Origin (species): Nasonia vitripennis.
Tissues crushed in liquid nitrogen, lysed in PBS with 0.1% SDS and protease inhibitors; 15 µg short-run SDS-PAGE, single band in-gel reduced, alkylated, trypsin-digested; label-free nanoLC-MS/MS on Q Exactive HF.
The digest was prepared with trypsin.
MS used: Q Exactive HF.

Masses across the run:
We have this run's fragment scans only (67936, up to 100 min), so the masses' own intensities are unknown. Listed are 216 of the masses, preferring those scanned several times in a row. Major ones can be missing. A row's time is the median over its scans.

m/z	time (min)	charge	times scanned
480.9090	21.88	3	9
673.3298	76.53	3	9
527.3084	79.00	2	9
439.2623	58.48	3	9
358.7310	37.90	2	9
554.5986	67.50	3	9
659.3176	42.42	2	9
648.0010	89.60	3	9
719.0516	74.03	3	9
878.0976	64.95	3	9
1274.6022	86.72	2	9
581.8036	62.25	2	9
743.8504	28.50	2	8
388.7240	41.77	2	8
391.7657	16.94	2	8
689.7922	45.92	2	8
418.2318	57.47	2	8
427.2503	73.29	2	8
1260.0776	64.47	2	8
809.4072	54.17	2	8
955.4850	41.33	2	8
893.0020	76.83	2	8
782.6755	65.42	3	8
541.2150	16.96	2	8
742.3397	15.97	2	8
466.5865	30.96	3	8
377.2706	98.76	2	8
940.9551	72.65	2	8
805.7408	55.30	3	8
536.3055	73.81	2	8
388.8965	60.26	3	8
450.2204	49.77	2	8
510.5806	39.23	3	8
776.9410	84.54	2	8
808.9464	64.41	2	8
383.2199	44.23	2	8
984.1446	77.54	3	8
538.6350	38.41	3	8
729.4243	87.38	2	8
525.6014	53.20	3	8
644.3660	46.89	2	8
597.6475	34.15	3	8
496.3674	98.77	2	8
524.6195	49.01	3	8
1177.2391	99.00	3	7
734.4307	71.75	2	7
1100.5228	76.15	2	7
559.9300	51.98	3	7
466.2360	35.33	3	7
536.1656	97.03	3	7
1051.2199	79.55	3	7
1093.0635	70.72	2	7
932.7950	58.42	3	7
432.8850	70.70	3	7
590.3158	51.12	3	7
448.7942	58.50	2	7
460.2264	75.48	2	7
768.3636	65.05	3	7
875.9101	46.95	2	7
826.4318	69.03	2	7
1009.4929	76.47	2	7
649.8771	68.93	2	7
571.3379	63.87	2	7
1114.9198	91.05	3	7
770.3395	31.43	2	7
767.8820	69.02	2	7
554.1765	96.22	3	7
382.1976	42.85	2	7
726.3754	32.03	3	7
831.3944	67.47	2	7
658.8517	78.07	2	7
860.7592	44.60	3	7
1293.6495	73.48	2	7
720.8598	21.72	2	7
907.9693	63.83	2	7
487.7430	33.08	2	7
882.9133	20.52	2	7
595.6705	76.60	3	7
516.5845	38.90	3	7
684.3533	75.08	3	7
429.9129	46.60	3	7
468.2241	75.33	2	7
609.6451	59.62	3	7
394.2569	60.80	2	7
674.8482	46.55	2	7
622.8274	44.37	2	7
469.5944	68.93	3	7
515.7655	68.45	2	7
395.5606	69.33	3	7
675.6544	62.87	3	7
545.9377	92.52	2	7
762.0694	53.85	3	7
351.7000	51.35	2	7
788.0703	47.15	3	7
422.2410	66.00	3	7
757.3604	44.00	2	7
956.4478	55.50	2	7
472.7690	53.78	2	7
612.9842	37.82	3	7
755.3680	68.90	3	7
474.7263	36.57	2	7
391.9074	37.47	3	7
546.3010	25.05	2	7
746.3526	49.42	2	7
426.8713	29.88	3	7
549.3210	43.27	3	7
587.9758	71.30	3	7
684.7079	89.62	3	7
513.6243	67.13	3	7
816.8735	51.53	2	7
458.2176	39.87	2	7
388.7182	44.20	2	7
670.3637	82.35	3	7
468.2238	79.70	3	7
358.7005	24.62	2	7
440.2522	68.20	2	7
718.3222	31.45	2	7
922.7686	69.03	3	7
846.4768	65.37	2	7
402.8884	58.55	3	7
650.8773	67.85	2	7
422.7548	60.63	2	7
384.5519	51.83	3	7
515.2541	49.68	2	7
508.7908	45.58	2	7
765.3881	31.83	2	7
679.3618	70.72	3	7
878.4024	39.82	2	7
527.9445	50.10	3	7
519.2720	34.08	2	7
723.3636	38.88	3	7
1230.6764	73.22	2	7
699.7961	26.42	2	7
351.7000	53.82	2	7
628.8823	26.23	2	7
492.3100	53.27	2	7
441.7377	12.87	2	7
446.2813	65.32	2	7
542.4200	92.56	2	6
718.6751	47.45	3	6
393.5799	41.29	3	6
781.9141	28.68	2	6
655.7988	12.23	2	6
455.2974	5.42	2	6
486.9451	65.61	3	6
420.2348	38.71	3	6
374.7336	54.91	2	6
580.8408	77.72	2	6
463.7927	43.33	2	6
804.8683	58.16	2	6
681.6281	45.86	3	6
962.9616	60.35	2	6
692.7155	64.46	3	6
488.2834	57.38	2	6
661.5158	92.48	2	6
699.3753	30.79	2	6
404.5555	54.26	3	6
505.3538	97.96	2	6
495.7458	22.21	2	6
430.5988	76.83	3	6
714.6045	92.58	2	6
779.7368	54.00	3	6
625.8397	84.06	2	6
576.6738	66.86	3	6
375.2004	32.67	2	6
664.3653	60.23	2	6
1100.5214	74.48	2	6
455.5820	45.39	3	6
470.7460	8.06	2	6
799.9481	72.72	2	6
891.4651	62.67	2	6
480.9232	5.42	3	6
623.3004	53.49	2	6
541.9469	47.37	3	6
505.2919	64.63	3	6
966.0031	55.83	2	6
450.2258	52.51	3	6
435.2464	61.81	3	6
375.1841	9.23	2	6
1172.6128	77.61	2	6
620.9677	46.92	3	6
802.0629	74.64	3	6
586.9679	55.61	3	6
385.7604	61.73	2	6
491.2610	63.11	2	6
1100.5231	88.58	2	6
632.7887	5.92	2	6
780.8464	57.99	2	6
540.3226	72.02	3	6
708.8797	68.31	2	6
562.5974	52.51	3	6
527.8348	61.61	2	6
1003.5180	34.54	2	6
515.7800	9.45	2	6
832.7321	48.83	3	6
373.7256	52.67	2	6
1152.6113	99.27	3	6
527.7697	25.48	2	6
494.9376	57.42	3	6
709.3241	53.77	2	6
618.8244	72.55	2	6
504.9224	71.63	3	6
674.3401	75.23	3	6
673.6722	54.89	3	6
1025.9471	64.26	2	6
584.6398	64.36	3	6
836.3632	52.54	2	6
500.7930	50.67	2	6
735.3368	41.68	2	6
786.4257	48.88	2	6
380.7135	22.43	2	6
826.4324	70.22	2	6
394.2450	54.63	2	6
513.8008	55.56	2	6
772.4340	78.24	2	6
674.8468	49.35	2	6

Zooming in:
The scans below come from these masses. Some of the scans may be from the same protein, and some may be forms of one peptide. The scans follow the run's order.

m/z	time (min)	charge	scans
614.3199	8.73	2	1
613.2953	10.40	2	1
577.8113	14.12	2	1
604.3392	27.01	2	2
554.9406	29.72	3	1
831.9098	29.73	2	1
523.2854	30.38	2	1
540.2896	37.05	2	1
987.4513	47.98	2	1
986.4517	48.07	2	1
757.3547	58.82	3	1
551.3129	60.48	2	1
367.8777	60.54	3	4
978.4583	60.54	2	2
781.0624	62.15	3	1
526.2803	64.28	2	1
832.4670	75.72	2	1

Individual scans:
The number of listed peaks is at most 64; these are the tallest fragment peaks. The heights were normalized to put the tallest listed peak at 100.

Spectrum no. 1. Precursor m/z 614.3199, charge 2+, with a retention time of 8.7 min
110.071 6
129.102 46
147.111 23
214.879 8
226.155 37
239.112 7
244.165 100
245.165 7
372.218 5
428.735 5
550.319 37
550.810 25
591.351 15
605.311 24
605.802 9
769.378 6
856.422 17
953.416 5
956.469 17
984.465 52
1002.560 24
Best candidate: RPVEEASSQPK (probable, 90%)
Source protein: Nuclear receptor corepressor 1 (A0A7M7QXK7)
Assignments: 129.102 (y1-H2O), 147.111 (y1), 226.155 (y2-H2O), 244.165 (y2), 372.218 (y3), 605.311 (precursor-H2O(2+)), 605.802 (precursor-NH3(2+)), 769.378 (b7), 856.422 (b8), 956.469 (y9-H2O), 984.465 (b9)

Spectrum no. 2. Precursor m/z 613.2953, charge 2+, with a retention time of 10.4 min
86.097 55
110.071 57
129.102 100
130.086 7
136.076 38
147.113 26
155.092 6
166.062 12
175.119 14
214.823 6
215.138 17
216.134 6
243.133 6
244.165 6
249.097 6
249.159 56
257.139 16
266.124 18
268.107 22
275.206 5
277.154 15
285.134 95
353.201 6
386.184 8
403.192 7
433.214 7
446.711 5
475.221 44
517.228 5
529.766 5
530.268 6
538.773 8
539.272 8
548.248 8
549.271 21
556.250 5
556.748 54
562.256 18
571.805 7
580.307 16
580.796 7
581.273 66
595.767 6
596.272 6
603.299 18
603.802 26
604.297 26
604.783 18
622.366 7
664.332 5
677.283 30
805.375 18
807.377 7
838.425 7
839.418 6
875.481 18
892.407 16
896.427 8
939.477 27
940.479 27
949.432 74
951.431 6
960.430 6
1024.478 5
Best candidate: LYGSKDESNGR (confident, 99%)
Source protein: High-affinity choline transporter 1 (A0A7M6UQZ8)
Assignments: 86.097 (imm(L/I)), 136.076 (imm(Y)), 175.119 (y1), 216.134 (int SK), 249.159 (a2), 277.154 (b2), 403.192 (y7(2+)), 433.214 (y4), 446.711 (y8(2+)), 475.221 (y9(2+)), 517.228 (b10-H2O(2+)), 556.748 (y10(2+)), 562.256 (y5), 604.783 (precursor-NH3(2+)), 664.332 (b6), 677.283 (y6), 805.375 (y7), 892.407 (y8), 949.432 (y9)

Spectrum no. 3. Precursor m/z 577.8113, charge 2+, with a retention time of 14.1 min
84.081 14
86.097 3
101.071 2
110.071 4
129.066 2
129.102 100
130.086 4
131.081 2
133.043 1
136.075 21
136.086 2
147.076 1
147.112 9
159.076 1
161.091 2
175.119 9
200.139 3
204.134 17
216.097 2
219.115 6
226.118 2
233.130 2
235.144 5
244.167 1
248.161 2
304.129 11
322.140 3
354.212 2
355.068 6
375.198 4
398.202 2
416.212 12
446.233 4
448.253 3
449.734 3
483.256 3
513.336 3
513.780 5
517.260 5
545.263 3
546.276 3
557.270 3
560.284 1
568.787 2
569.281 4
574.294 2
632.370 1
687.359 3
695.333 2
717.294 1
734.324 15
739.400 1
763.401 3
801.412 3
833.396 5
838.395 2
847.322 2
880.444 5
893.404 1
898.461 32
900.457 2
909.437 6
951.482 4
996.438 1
Best candidate: GAKPNGLTPDGK (confident, 99%)
Source protein: Myotrophin (100119979, A0A7M7G8I7)
Assignments: 84.081 (imm(K-NH3)), 86.097 (imm(L/I)), 101.071 (a2), 129.066 (b2), 129.102 (y1-H2O), 130.086 (y1-NH3), 147.112 (y1), 204.134 (y2), 354.212 (b4), 398.202 (y4-H2O), 416.212 (y4), 449.734 (y9(2+)), 483.256 (int PNGLT), 513.780 (y10(2+)), 517.260 (y5), 687.359 (y7), 739.400 (b8), 801.412 (y8), 880.444 (y9-H2O), 898.461 (y9), 951.482 (b10)
Likely also present: GTYVC[Carbamidomethyl]QANNK/2 at m/z 577.77, with 159.076 (b2), 322.140 (b3), 375.198 (y3), 446.233 (y4), 574.294 (y5), 734.324 (y6), 833.396 (y7)

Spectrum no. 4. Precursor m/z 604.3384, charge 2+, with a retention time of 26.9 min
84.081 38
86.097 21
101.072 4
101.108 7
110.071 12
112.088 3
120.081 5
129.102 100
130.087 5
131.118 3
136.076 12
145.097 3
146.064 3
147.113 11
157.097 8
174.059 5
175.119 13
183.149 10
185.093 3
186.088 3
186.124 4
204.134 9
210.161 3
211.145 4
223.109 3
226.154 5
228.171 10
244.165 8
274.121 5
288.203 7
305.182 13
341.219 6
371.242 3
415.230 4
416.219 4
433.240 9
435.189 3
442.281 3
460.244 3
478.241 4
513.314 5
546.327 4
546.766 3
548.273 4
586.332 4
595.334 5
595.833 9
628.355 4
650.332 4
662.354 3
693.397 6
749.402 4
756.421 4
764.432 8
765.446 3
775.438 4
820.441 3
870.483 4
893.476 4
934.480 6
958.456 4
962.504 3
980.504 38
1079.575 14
Best candidate: KVSEAFIQTGK (confident, 99%)
Source protein: Glycerol-3-phosphate dehydrogenase [NAD(+)] (A0A7M7H7T6)
Assignments: 84.081 (imm(K-NH3)), 86.097 (imm(L/I)), 101.072 (imm(Q)), 101.108 (a1), 120.081 (imm(F)), 129.102 (y1-H2O), 130.087 (y1-NH3), 147.113 (y1), 186.124 (y2-H2O), 204.134 (y2), 210.161 (b2-H2O), 211.145 (b2-NH3), 228.171 (b2), 305.182 (y3), 415.230 (y4-H2O), 416.219 (y4-NH3), 433.240 (y4), 435.189 (int SEAF), 546.327 (y5), 595.334 (precursor-H2O(2+)), 595.833 (precursor-NH3(2+)), 662.354 (b6), 693.397 (y6), 764.432 (y7), 775.438 (b7), 893.476 (y8), 962.504 (y9-H2O), 980.504 (y9), 1079.575 (y10)

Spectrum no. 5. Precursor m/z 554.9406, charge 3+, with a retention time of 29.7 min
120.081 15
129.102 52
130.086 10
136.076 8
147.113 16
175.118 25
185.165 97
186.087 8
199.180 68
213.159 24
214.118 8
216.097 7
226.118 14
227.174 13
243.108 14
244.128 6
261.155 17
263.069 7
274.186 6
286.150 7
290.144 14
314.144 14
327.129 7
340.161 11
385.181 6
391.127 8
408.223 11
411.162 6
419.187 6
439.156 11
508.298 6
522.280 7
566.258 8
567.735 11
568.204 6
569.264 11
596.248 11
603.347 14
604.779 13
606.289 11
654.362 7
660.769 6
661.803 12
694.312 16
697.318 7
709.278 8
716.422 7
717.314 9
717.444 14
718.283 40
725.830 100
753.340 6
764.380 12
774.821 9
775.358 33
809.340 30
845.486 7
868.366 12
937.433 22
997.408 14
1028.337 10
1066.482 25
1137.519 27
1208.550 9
Best candidate: IVGANAAEKDQFEDR (confident, 99%)
Source protein: Glycerol-3-phosphate dehydrogenase [NAD(+)] (A0A7M7H7T6)
Assignments: 120.081 (imm(F)), 175.118 (y1), 185.165 (a2), 186.087 (int AN), 213.159 (b2), 243.108 (int GAN), 244.128 (int KD), 290.144 (y2), 314.144 (int GANA), 419.187 (y3), 566.258 (y4), 569.264 (y9(2+)), 604.779 (y10(2+)), 661.803 (y11(2+)), 694.312 (y5), 697.318 (y12(2+)), 717.314 (y13-NH3(2+)), 725.830 (y13(2+)), 775.358 (y14(2+)), 809.340 (y6), 937.433 (y7), 1066.482 (y8), 1137.519 (y9), 1208.550 (y10)
Likely also present: LIDEGHEDSEEFNK/3 at m/z 554.58, with 147.113 (y1), 227.174 (b2), 261.155 (y2), 408.223 (y3), 753.340 (y6), 868.366 (y7), 997.408 (y8)

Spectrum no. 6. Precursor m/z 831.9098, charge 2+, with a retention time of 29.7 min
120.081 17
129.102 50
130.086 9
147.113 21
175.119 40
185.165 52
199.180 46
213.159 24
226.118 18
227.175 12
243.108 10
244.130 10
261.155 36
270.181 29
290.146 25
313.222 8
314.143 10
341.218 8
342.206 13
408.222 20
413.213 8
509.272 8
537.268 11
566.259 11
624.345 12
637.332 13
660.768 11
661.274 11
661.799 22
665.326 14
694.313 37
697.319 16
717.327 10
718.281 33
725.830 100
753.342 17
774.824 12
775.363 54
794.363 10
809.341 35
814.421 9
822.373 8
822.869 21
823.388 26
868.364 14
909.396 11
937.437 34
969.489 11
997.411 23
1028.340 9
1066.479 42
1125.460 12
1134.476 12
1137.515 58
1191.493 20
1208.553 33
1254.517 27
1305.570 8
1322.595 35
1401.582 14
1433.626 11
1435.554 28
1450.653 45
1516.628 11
The same neutral mass as scan 5, at another charge and at about the same time. Recurring here: that scan's y7, y8, y9, y10, y11(2+), y12(2+), y13(2+) and y14(2+).
Best candidate: IVGANAAEKDQFEDR (confident, 99%)
Source protein: Glycerol-3-phosphate dehydrogenase [NAD(+)] (A0A7M7H7T6)
Assignments: 120.081 (imm(F)), 175.119 (y1), 185.165 (a2), 213.159 (b2), 243.108 (int GAN), 244.130 (int KD), 270.181 (b3), 290.146 (y2), 313.222 (a4), 314.143 (int GANA), 341.218 (b4), 509.272 (b6-NH3), 566.259 (y4), 661.799 (y11(2+)), 694.313 (y5), 697.319 (y12(2+)), 725.830 (y13(2+)), 775.363 (y14(2+)), 809.341 (y6), 823.388 (precursor-NH3(2+)), 937.437 (y7), 1066.479 (y8), 1137.515 (y9), 1208.553 (y10), 1305.570 (y11-NH3), 1322.595 (y11), 1433.626 (y13-NH3), 1450.653 (y13)
Likely also present: LIDEGHEDSEEFNK/2 at m/z 831.37, with 147.113 (y1), 227.175 (b2), 261.155 (y2), 408.222 (y3), 537.268 (y4), 665.326 (b6), 753.342 (y6), 794.363 (b7), 868.364 (y7), 909.396 (b8), 997.411 (y8), 1125.460 (b10), 1191.493 (y10), 1254.517 (b11), 1401.582 (b12), 1435.554 (y12)

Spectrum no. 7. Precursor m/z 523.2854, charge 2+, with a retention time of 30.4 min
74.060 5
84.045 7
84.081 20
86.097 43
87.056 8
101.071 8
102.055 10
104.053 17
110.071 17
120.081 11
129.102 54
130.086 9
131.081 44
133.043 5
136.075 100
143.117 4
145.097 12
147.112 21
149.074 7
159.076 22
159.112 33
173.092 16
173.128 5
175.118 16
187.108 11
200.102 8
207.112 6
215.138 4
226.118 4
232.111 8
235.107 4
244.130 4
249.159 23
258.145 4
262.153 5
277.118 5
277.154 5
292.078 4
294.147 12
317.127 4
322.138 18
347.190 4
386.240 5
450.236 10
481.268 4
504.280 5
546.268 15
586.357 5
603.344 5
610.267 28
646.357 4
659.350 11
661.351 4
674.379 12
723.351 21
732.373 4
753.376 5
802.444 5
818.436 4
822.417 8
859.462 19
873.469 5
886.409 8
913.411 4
Best candidate: TAAQAVLESR (confident, 99%)
Source protein: Amine oxidase domain-containing protein (100114885, A0A7M7ITX9)
Assignments: 74.060 (a1), 84.045 (imm(E-H2O)), 86.097 (imm(L/I)), 101.071 (imm(Q)), 102.055 (imm(E)), 145.097 (a2), 173.092 (b2), 175.118 (y1), 226.118 (b3-H2O), 244.130 (b3), 262.153 (y2), 504.280 (y4), 603.344 (y5), 674.379 (y6), 802.444 (y7), 873.469 (y8)
Likely also present: SAYLC[Carbamidomethyl]GVM[Oxidation]K/2 at m/z 522.75, with 147.112 (y1), 159.076 (b2), 294.147 (y2), 322.138 (b3), 450.236 (y4), 610.267 (y5), 723.351 (y6), 886.409 (y7)

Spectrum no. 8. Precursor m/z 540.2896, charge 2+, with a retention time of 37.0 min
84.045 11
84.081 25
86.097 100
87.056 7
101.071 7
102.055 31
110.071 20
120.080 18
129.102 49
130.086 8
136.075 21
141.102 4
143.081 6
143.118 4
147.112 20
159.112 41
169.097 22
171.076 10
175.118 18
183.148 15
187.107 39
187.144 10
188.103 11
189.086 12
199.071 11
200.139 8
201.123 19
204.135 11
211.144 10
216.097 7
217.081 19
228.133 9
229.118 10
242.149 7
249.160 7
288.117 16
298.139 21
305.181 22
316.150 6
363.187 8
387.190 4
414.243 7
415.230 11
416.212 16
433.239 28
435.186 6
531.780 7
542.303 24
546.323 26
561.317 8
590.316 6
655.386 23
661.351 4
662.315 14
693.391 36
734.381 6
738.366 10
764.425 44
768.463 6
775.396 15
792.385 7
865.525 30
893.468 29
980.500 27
Relative to scan 4, the neutral mass is about 128.10 Da lighter. Recurring here: scan 4's y2, y3, y4, y5, y6, y7, y8 and y9.
Best candidate: VSEAFIQTGK (confident, 99%)
Source protein: Glycerol-3-phosphate dehydrogenase [NAD(+)] (A0A7M7H7T6)
Assignments: 84.045 (imm(E-H2O)), 84.081 (imm(K-NH3)), 86.097 (imm(L/I)), 101.071 (imm(Q)), 102.055 (imm(E)), 120.080 (imm(F)), 129.102 (y1-H2O), 130.086 (y1-NH3), 147.112 (y1), 159.112 (a2), 169.097 (b2-H2O), 187.107 (b2), 189.086 (int SE-CO), 199.071 (int SE-H2O), 204.135 (y2), 217.081 (int SE), 242.149 (int IQ), 288.117 (int SEA), 298.139 (b3-H2O), 305.181 (y3), 316.150 (b3), 387.190 (b4), 415.230 (y4-H2O), 416.212 (y4-NH3), 433.239 (y4), 435.186 (int SEAF), 531.780 (precursor-NH3(2+)), 546.323 (y5), 693.391 (y6), 764.425 (y7), 775.396 (b7), 893.468 (y8), 980.500 (y9)
Likely also present: KFEQELANANISEK/3 at m/z 540.95, with 363.187 (y3), 590.316 (y5), 661.351 (y6), 662.315 (b5)

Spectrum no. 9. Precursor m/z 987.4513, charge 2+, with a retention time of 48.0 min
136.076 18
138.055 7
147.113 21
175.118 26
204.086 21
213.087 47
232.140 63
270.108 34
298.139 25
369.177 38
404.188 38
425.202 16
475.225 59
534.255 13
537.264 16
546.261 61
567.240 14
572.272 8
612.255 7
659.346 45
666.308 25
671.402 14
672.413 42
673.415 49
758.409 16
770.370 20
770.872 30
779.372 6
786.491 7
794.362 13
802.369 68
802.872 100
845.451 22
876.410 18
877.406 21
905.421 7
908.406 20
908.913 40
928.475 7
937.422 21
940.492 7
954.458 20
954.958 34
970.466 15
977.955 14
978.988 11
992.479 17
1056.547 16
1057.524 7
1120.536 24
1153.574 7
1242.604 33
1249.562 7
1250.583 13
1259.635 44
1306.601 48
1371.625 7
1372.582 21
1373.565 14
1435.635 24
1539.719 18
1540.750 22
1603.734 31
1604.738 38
Best candidate: VGPDPAEGEQM[Oxidation]SVLAAGDGR as its M+2 isotope (probable, 90%)
Source protein: High-affinity choline transporter 1 (A0A7M6UQZ8)
Assignments: 175.118 (y1), 213.087 (int PD), 232.140 (y2), 270.108 (int GPD), 298.139 (int PAE), 369.177 (b4), 404.188 (y4), 475.225 (y5), 537.264 (b6), 546.261 (y6), 567.240 (int PDPAEG), 659.346 (y7), 666.308 (b7), 758.409 (y8), 770.370 (y16-CH4SO(2+)), 770.872 (y16-CH4SO(2+) 13C), 802.369 (y16(2+)), 802.872 (y16(2+) 13C), 845.451 (y9), 876.410 (y18-CH4SO(2+)), 908.406 (y18(2+)), 908.913 (y18(2+) 13C), 954.458 (precursor-CH4SO(2+)), 954.958 (precursor-CH4SO(2+) 13C), 992.479 (y10), 1120.536 (y11), 1242.604 (y13-CH4SO), 1249.562 (b13-CH4SO), 1306.601 (y13), 1435.635 (y14), 1603.734 (y16), 1604.738 (y16 13C)

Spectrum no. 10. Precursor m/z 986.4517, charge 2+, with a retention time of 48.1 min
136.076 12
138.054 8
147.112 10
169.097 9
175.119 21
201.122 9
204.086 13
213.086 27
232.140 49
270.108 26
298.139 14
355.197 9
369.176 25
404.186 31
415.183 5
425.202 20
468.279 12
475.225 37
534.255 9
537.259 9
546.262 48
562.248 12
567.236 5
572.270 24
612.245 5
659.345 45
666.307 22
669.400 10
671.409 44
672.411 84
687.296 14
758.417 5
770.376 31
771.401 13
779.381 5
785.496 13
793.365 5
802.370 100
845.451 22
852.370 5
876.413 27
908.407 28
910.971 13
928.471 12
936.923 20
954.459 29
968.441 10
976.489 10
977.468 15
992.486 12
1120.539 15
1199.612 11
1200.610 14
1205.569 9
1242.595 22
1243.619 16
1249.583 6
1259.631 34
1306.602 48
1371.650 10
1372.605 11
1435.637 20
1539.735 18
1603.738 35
Best candidate: VGPDPAEGEQM[Oxidation]SVLAAGDGR (probable, 90%)
Source protein: High-affinity choline transporter 1 (A0A7M6UQZ8)
Assignments: 169.097 (int PA), 175.119 (y1), 213.086 (int PD), 232.140 (y2), 270.108 (int GPD), 298.139 (int PAE), 369.176 (b4), 404.186 (y4), 475.225 (y5), 537.259 (b6), 546.262 (y6), 567.236 (int PDPAEG), 659.345 (y7), 666.307 (b7), 758.417 (y8), 770.376 (y16-CH4SO(2+)), 793.365 (y16-H2O(2+)), 802.370 (y16(2+)), 845.451 (y9), 852.370 (b9), 876.413 (y18-CH4SO(2+)), 908.407 (y18(2+)), 936.923 (y19(2+)), 954.459 (precursor-CH4SO(2+)), 992.486 (y10), 1120.539 (y11), 1249.583 (y12), 1306.602 (y13), 1371.650 (y14-CH4SO), 1435.637 (y14), 1539.735 (y16-CH4SO), 1603.738 (y16)

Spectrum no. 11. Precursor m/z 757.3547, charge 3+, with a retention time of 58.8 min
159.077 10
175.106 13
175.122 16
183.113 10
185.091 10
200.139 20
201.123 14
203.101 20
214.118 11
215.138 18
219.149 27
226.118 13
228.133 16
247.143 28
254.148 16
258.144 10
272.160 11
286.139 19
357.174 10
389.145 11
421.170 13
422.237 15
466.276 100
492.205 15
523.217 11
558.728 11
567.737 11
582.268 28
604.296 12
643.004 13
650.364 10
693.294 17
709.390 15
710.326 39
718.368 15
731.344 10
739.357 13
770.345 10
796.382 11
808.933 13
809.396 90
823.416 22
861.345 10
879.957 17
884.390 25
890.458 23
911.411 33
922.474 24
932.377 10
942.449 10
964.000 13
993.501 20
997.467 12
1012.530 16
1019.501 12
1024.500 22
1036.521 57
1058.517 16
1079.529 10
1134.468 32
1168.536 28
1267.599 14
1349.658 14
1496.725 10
Best candidate: TTTGKDPC[Carbamidomethyl]DSAVNIVQC[Carbamidomethyl]FQK as its M+1 isotope (probable, 90%)
Source protein: Putative odorant binding protein 3a (OBP03a, G8B1K8)
Assignments: 175.106 (a2), 185.091 (b2-H2O), 203.101 (b2), 258.144 (y2-NH3), 286.139 (b3-H2O), 422.237 (y3), 523.217 (b10-H2O(2+)), 558.728 (b11-H2O(2+)), 567.737 (b11(2+)), 582.268 (y4), 604.296 (b6), 693.294 (y5-NH3), 710.326 (y5), 809.396 (y6), 922.474 (y7), 1019.501 (y8-NH3), 1036.521 (y8), 1134.468 (b11)

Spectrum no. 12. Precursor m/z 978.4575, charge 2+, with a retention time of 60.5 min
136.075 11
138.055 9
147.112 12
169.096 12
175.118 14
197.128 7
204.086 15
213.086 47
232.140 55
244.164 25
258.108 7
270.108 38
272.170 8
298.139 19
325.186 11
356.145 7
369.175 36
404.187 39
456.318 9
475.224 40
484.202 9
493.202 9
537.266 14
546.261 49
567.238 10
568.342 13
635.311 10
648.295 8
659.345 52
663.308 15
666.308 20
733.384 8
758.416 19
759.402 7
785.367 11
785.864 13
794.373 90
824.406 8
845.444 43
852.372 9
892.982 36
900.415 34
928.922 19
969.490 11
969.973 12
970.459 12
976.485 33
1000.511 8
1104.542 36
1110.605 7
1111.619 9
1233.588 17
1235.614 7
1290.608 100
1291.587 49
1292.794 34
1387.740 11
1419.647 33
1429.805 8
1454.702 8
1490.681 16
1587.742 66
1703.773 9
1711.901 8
Against scan 10, the neutral mass is about 15.99 Da lighter. Recurring here: scan 10's y1, y2, y4, y5, y6, y7, y8 and y9. Shifted by that mass: that scan's y10 to 976.485, y11 to 1104.542, y12 to 1233.588, y13 to 1290.608, y14 to 1419.647.
Best candidate: VGPDPAEGEQMSVLAAGDGR (confident, 99%)
Source protein: High-affinity choline transporter 1 (A0A7M6UQZ8)
Assignments: 169.096 (int PA), 175.118 (y1), 213.086 (int PD), 232.140 (y2), 258.108 (int EQ), 270.108 (int GPD), 298.139 (int PAE), 369.175 (b4), 404.187 (y4), 475.224 (y5), 484.202 (int PAEGE), 537.266 (b6), 546.261 (y6), 567.238 (int PDPAEG), 648.295 (b7-H2O), 659.345 (y7), 666.308 (b7), 758.416 (y8), 785.367 (y16-H2O(2+)), 785.864 (y16-NH3(2+)), 794.373 (y16(2+)), 845.444 (y9), 852.372 (b9), 900.415 (y18(2+)), 928.922 (y19(2+)), 976.485 (y10), 1104.542 (y11), 1233.588 (y12), 1290.608 (y13), 1419.647 (y14), 1490.681 (y15), 1587.742 (y16)

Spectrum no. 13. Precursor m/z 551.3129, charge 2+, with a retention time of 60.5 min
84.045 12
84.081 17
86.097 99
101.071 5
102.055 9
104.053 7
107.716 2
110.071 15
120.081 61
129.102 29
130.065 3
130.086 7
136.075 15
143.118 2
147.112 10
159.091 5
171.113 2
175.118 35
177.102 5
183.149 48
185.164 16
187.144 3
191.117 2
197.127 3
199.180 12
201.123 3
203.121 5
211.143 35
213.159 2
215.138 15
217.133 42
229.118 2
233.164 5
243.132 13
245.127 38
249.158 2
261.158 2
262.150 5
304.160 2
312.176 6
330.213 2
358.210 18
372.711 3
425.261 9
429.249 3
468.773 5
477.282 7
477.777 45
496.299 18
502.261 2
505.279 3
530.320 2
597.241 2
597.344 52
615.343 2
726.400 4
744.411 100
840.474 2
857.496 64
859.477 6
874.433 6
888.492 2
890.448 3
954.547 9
Best candidate: FPLFTAIHR (confident, 99%)
Source protein: Glycerol-3-phosphate dehydrogenase [NAD(+)] (A0A7M7H7T6)
Assignments: 86.097 (imm(L/I)), 110.071 (imm(H)), 120.081 (imm(F)), 175.118 (y1), 183.149 (int PL-CO), 211.143 (int PL), 217.133 (a2), 233.164 (int LF-CO), 245.127 (b2), 261.158 (int LF), 312.176 (y2), 330.213 (a3), 358.210 (b3), 372.711 (y6(2+)), 425.261 (y3), 429.249 (y7(2+)), 468.773 (y8-H2O(2+)), 477.282 (a4), 477.777 (y8(2+)), 496.299 (y4), 505.279 (b4), 597.344 (y5), 726.400 (y6-H2O), 744.411 (y6), 840.474 (y7-NH3), 857.496 (y7), 954.547 (y8)

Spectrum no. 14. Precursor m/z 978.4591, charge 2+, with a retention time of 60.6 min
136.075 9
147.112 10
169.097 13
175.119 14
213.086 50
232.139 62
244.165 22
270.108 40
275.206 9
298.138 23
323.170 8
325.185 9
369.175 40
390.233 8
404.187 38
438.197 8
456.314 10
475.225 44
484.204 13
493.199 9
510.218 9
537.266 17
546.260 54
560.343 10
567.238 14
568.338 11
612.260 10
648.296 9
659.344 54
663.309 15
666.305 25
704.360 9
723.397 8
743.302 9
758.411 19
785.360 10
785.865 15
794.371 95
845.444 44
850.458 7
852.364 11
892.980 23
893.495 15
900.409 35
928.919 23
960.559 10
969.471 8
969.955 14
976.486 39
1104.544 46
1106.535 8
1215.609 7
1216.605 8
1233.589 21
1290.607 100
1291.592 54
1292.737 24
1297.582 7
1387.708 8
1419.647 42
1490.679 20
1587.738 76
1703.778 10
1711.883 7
The same precursor as scan 12 and at about the same time. Shared peaks include that scan's y12, y13, y14, y15, y16, y16(2+), y18(2+) and y19(2+).
Best candidate: VGPDPAEGEQMSVLAAGDGR (confident, 99%)
Source protein: High-affinity choline transporter 1 (A0A7M6UQZ8)
Assignments: 169.097 (int PA), 175.119 (y1), 213.086 (int PD), 232.139 (y2), 270.108 (int GPD), 298.138 (int PAE), 369.175 (b4), 404.187 (y4), 475.225 (y5), 484.204 (int PAEGE), 510.218 (int PDPAE), 537.266 (b6), 546.260 (y6), 567.238 (int PDPAEG), 612.260 (int PAEGEQ), 648.296 (b7-H2O), 659.344 (y7), 666.305 (b7), 758.411 (y8), 785.360 (y16-H2O(2+)), 785.865 (y16-NH3(2+)), 794.371 (y16(2+)), 845.444 (y9), 852.364 (b9), 900.409 (y18(2+)), 928.919 (y19(2+)), 976.486 (y10), 1104.544 (y11), 1233.589 (y12), 1290.607 (y13), 1297.582 (b13), 1419.647 (y14), 1490.679 (y15), 1587.738 (y16)

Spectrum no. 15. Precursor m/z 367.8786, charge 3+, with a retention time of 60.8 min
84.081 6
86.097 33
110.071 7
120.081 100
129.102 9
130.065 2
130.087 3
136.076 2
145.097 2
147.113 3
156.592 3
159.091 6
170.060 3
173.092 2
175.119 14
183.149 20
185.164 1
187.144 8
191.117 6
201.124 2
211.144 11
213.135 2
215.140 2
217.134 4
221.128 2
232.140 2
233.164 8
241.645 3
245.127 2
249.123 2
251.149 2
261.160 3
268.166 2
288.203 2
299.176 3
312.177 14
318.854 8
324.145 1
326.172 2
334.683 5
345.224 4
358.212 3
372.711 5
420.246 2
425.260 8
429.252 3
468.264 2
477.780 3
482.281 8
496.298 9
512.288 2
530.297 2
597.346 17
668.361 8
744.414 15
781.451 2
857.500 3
Same neutral mass as scan 13, at another charge and at about the same time. Shared peaks include that scan's y3, y4, y5, y6, y6(2+), y7, y7(2+) and y8(2+).
Best candidate: FPLFTAIHR (confident, 99%)
Source protein: Glycerol-3-phosphate dehydrogenase [NAD(+)] (A0A7M7H7T6)
Assignments: 86.097 (imm(L/I)), 110.071 (imm(H)), 120.081 (imm(F)), 145.097 (int TA-CO), 156.592 (y2(2+)), 173.092 (int TA), 175.119 (y1), 183.149 (int PL-CO), 211.144 (int PL), 213.135 (y3(2+)), 217.134 (a2), 221.128 (int FT-CO), 233.164 (int LF-CO), 245.127 (b2), 249.123 (int FT), 251.149 (int IH), 261.160 (int LF), 299.176 (y5(2+)), 312.177 (y2), 318.854 (y8(3+)), 358.212 (b3), 372.711 (y6(2+)), 420.246 (y7-H2O(2+)), 425.260 (y3), 429.252 (y7(2+)), 477.780 (y8(2+)), 496.298 (y4), 530.297 (int PLFTA), 597.346 (y5), 744.414 (y6), 857.500 (y7)

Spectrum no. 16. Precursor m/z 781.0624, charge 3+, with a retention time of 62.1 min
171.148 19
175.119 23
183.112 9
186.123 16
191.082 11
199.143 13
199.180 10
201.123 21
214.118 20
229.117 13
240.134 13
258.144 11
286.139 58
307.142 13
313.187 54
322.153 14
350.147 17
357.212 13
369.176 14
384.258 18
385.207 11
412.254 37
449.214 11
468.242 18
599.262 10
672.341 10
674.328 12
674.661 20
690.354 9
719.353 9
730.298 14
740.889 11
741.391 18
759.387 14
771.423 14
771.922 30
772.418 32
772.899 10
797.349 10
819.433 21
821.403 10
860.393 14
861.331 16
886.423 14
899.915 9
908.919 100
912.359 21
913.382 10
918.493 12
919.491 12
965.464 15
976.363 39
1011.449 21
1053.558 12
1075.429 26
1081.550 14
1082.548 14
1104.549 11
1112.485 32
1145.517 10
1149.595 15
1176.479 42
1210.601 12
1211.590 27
Best candidate: VVNVIPPSFKDHADEMIAAC[Carbamidomethyl]K (probable, 90%)
Source protein: Putative odorant binding protein 3a (OBP03a, G8B1K8)
Assignments: 171.148 (a2), 199.143 (b2), 307.142 (y2), 313.187 (b3), 384.258 (a4), 412.254 (b4), 449.214 (y4), 860.393 (y15(2+)), 899.915 (y16-H2O(2+)), 908.919 (y16(2+)), 965.464 (y17(2+))

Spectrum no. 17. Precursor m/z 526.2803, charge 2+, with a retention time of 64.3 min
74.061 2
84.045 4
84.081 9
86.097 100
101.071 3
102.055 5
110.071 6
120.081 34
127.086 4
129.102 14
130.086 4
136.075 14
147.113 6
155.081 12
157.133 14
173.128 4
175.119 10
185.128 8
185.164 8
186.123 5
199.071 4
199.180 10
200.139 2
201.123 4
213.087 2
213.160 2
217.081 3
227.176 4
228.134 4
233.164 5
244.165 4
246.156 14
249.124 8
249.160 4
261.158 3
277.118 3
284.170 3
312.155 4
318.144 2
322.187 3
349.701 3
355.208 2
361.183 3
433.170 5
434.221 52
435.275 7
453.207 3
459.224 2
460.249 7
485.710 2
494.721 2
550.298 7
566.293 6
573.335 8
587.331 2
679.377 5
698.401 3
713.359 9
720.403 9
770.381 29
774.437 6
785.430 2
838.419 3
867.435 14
Best candidate: LAPGYDIFR (confident, 99%)
Source protein: High-affinity choline transporter 1 (A0A7M6UQZ8)
Assignments: 86.097 (imm(L/I)), 120.081 (imm(F)), 127.086 (int PG-CO), 136.075 (imm(Y)), 155.081 (int PG), 157.133 (a2), 175.119 (y1), 185.128 (b2), 233.164 (int IF-CO), 261.158 (int IF), 318.144 (int PGY), 322.187 (y2), 433.170 (int PGYD), 434.221 (y7(2+)), 435.275 (y3), 550.298 (y4), 713.359 (y5), 770.381 (y6), 867.435 (y7)
Likely also present: SHDLLLISPFVAHK/3 at m/z 526.30, with 147.113 (y1), 284.170 (y2), 355.208 (y3), 453.207 (b4), 566.293 (b5), 679.377 (b6), 698.401 (y6), 785.430 (y7)

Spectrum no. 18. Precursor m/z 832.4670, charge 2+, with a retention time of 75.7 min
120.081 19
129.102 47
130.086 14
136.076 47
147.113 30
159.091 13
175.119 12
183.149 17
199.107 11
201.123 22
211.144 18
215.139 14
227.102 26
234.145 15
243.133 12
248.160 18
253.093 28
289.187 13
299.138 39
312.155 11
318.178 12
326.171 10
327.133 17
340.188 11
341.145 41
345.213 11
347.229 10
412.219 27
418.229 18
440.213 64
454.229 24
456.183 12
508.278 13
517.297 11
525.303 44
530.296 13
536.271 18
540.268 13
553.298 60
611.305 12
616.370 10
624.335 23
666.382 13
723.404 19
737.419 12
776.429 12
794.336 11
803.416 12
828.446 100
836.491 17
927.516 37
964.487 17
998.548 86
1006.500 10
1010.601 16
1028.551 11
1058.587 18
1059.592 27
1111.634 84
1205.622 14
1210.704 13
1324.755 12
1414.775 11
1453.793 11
Best candidate: IPENVIAVPDVVEAAK (confident, 99%)
Source protein: Glycerol-3-phosphate dehydrogenase [NAD(+)] (A0A7M7H7T6)
Assignments: 129.102 (y1-H2O), 130.086 (y1-NH3), 147.113 (y1), 183.149 (a2), 199.107 (int PE-CO), 201.123 (y2-NH3), 211.144 (b2), 227.102 (int PE), 289.187 (y3), 312.155 (int VPD), 340.188 (b3), 341.145 (int PEN), 418.229 (y4), 440.213 (int PENV), 454.229 (b4), 517.297 (y5), 525.303 (a5), 536.271 (b5-NH3), 540.268 (int PDVVE), 553.298 (b5), 611.305 (int PDVVEA), 616.370 (y6), 624.335 (int PENVIA), 666.382 (b6), 737.419 (b7), 828.446 (y8), 836.491 (b8), 927.516 (y9), 998.548 (y10), 1111.634 (y11), 1210.704 (y12), 1324.755 (y13), 1453.793 (y14)

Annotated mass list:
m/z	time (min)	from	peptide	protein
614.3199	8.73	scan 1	RPVEEASSQPK	Nuclear receptor corepressor 1 (A0A7M7QXK7)
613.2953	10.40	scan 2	LYGSKDESNGR	High-affinity choline transporter 1 (A0A7M6UQZ8)
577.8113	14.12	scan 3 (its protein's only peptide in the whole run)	GAKPNGLTPDGK	Myotrophin (A0A7M7G8I7) (rests on one peptide)
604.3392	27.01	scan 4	KVSEAFIQTGK	Glycerol-3-phosphate dehydrogenase [NAD(+)] (A0A7M7H7T6)
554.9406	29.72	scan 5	IVGANAAEKDQFEDR	Glycerol-3-phosphate dehydrogenase [NAD(+)] (A0A7M7H7T6)
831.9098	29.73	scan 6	IVGANAAEKDQFEDR	Glycerol-3-phosphate dehydrogenase [NAD(+)] (A0A7M7H7T6)
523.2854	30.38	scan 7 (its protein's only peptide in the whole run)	TAAQAVLESR	Amine oxidase domain-containing protein (A0A7M7ITX9) (rests on one peptide)
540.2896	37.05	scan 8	VSEAFIQTGK	Glycerol-3-phosphate dehydrogenase [NAD(+)] (A0A7M7H7T6)
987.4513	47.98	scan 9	VGPDPAEGEQM[Oxidation]SVLAAGDGR as its M+2 isotope	High-affinity choline transporter 1 (A0A7M6UQZ8)
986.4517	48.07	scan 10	VGPDPAEGEQM[Oxidation]SVLAAGDGR	High-affinity choline transporter 1 (A0A7M6UQZ8)
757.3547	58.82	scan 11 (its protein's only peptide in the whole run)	TTTGKDPC[Carbamidomethyl]DSAVNIVQC[Carbamidomethyl]FQK as its M+1 isotope	OBP03a (rests on one peptide)
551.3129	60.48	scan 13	FPLFTAIHR	Glycerol-3-phosphate dehydrogenase [NAD(+)] (A0A7M7H7T6)
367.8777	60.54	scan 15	FPLFTAIHR	Glycerol-3-phosphate dehydrogenase [NAD(+)] (A0A7M7H7T6)
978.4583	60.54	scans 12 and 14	VGPDPAEGEQMSVLAAGDGR	High-affinity choline transporter 1 (A0A7M6UQZ8)
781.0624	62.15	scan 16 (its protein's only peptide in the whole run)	VVNVIPPSFKDHADEMIAAC[Carbamidomethyl]K	OBP03a (rests on one peptide)
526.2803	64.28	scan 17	LAPGYDIFR	High-affinity choline transporter 1 (A0A7M6UQZ8)
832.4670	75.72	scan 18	IPENVIAVPDVVEAAK	Glycerol-3-phosphate dehydrogenase [NAD(+)] (A0A7M7H7T6)

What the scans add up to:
- Scans 2, 9, 10, 12, 14 and 17: 3 peptides of High-affinity choline transporter 1 (A0A7M6UQZ8). These scans cover residues 493-501 and 513-543 of its 593 residues.
- Scans 4, 5, 6, 8, 13, 15 and 18: 5 peptides of Glycerol-3-phosphate dehydrogenase [NAD(+)] (A0A7M7H7T6). These scans cover residues 22-36, 70-85, 273-283 and 320-328 of its 689 residues.
- Scans 11 and 16: 2 peptides of Putative odorant binding protein 3a (OBP03a, G8B1K8). These scans cover residues 88-128 of its 150 residues.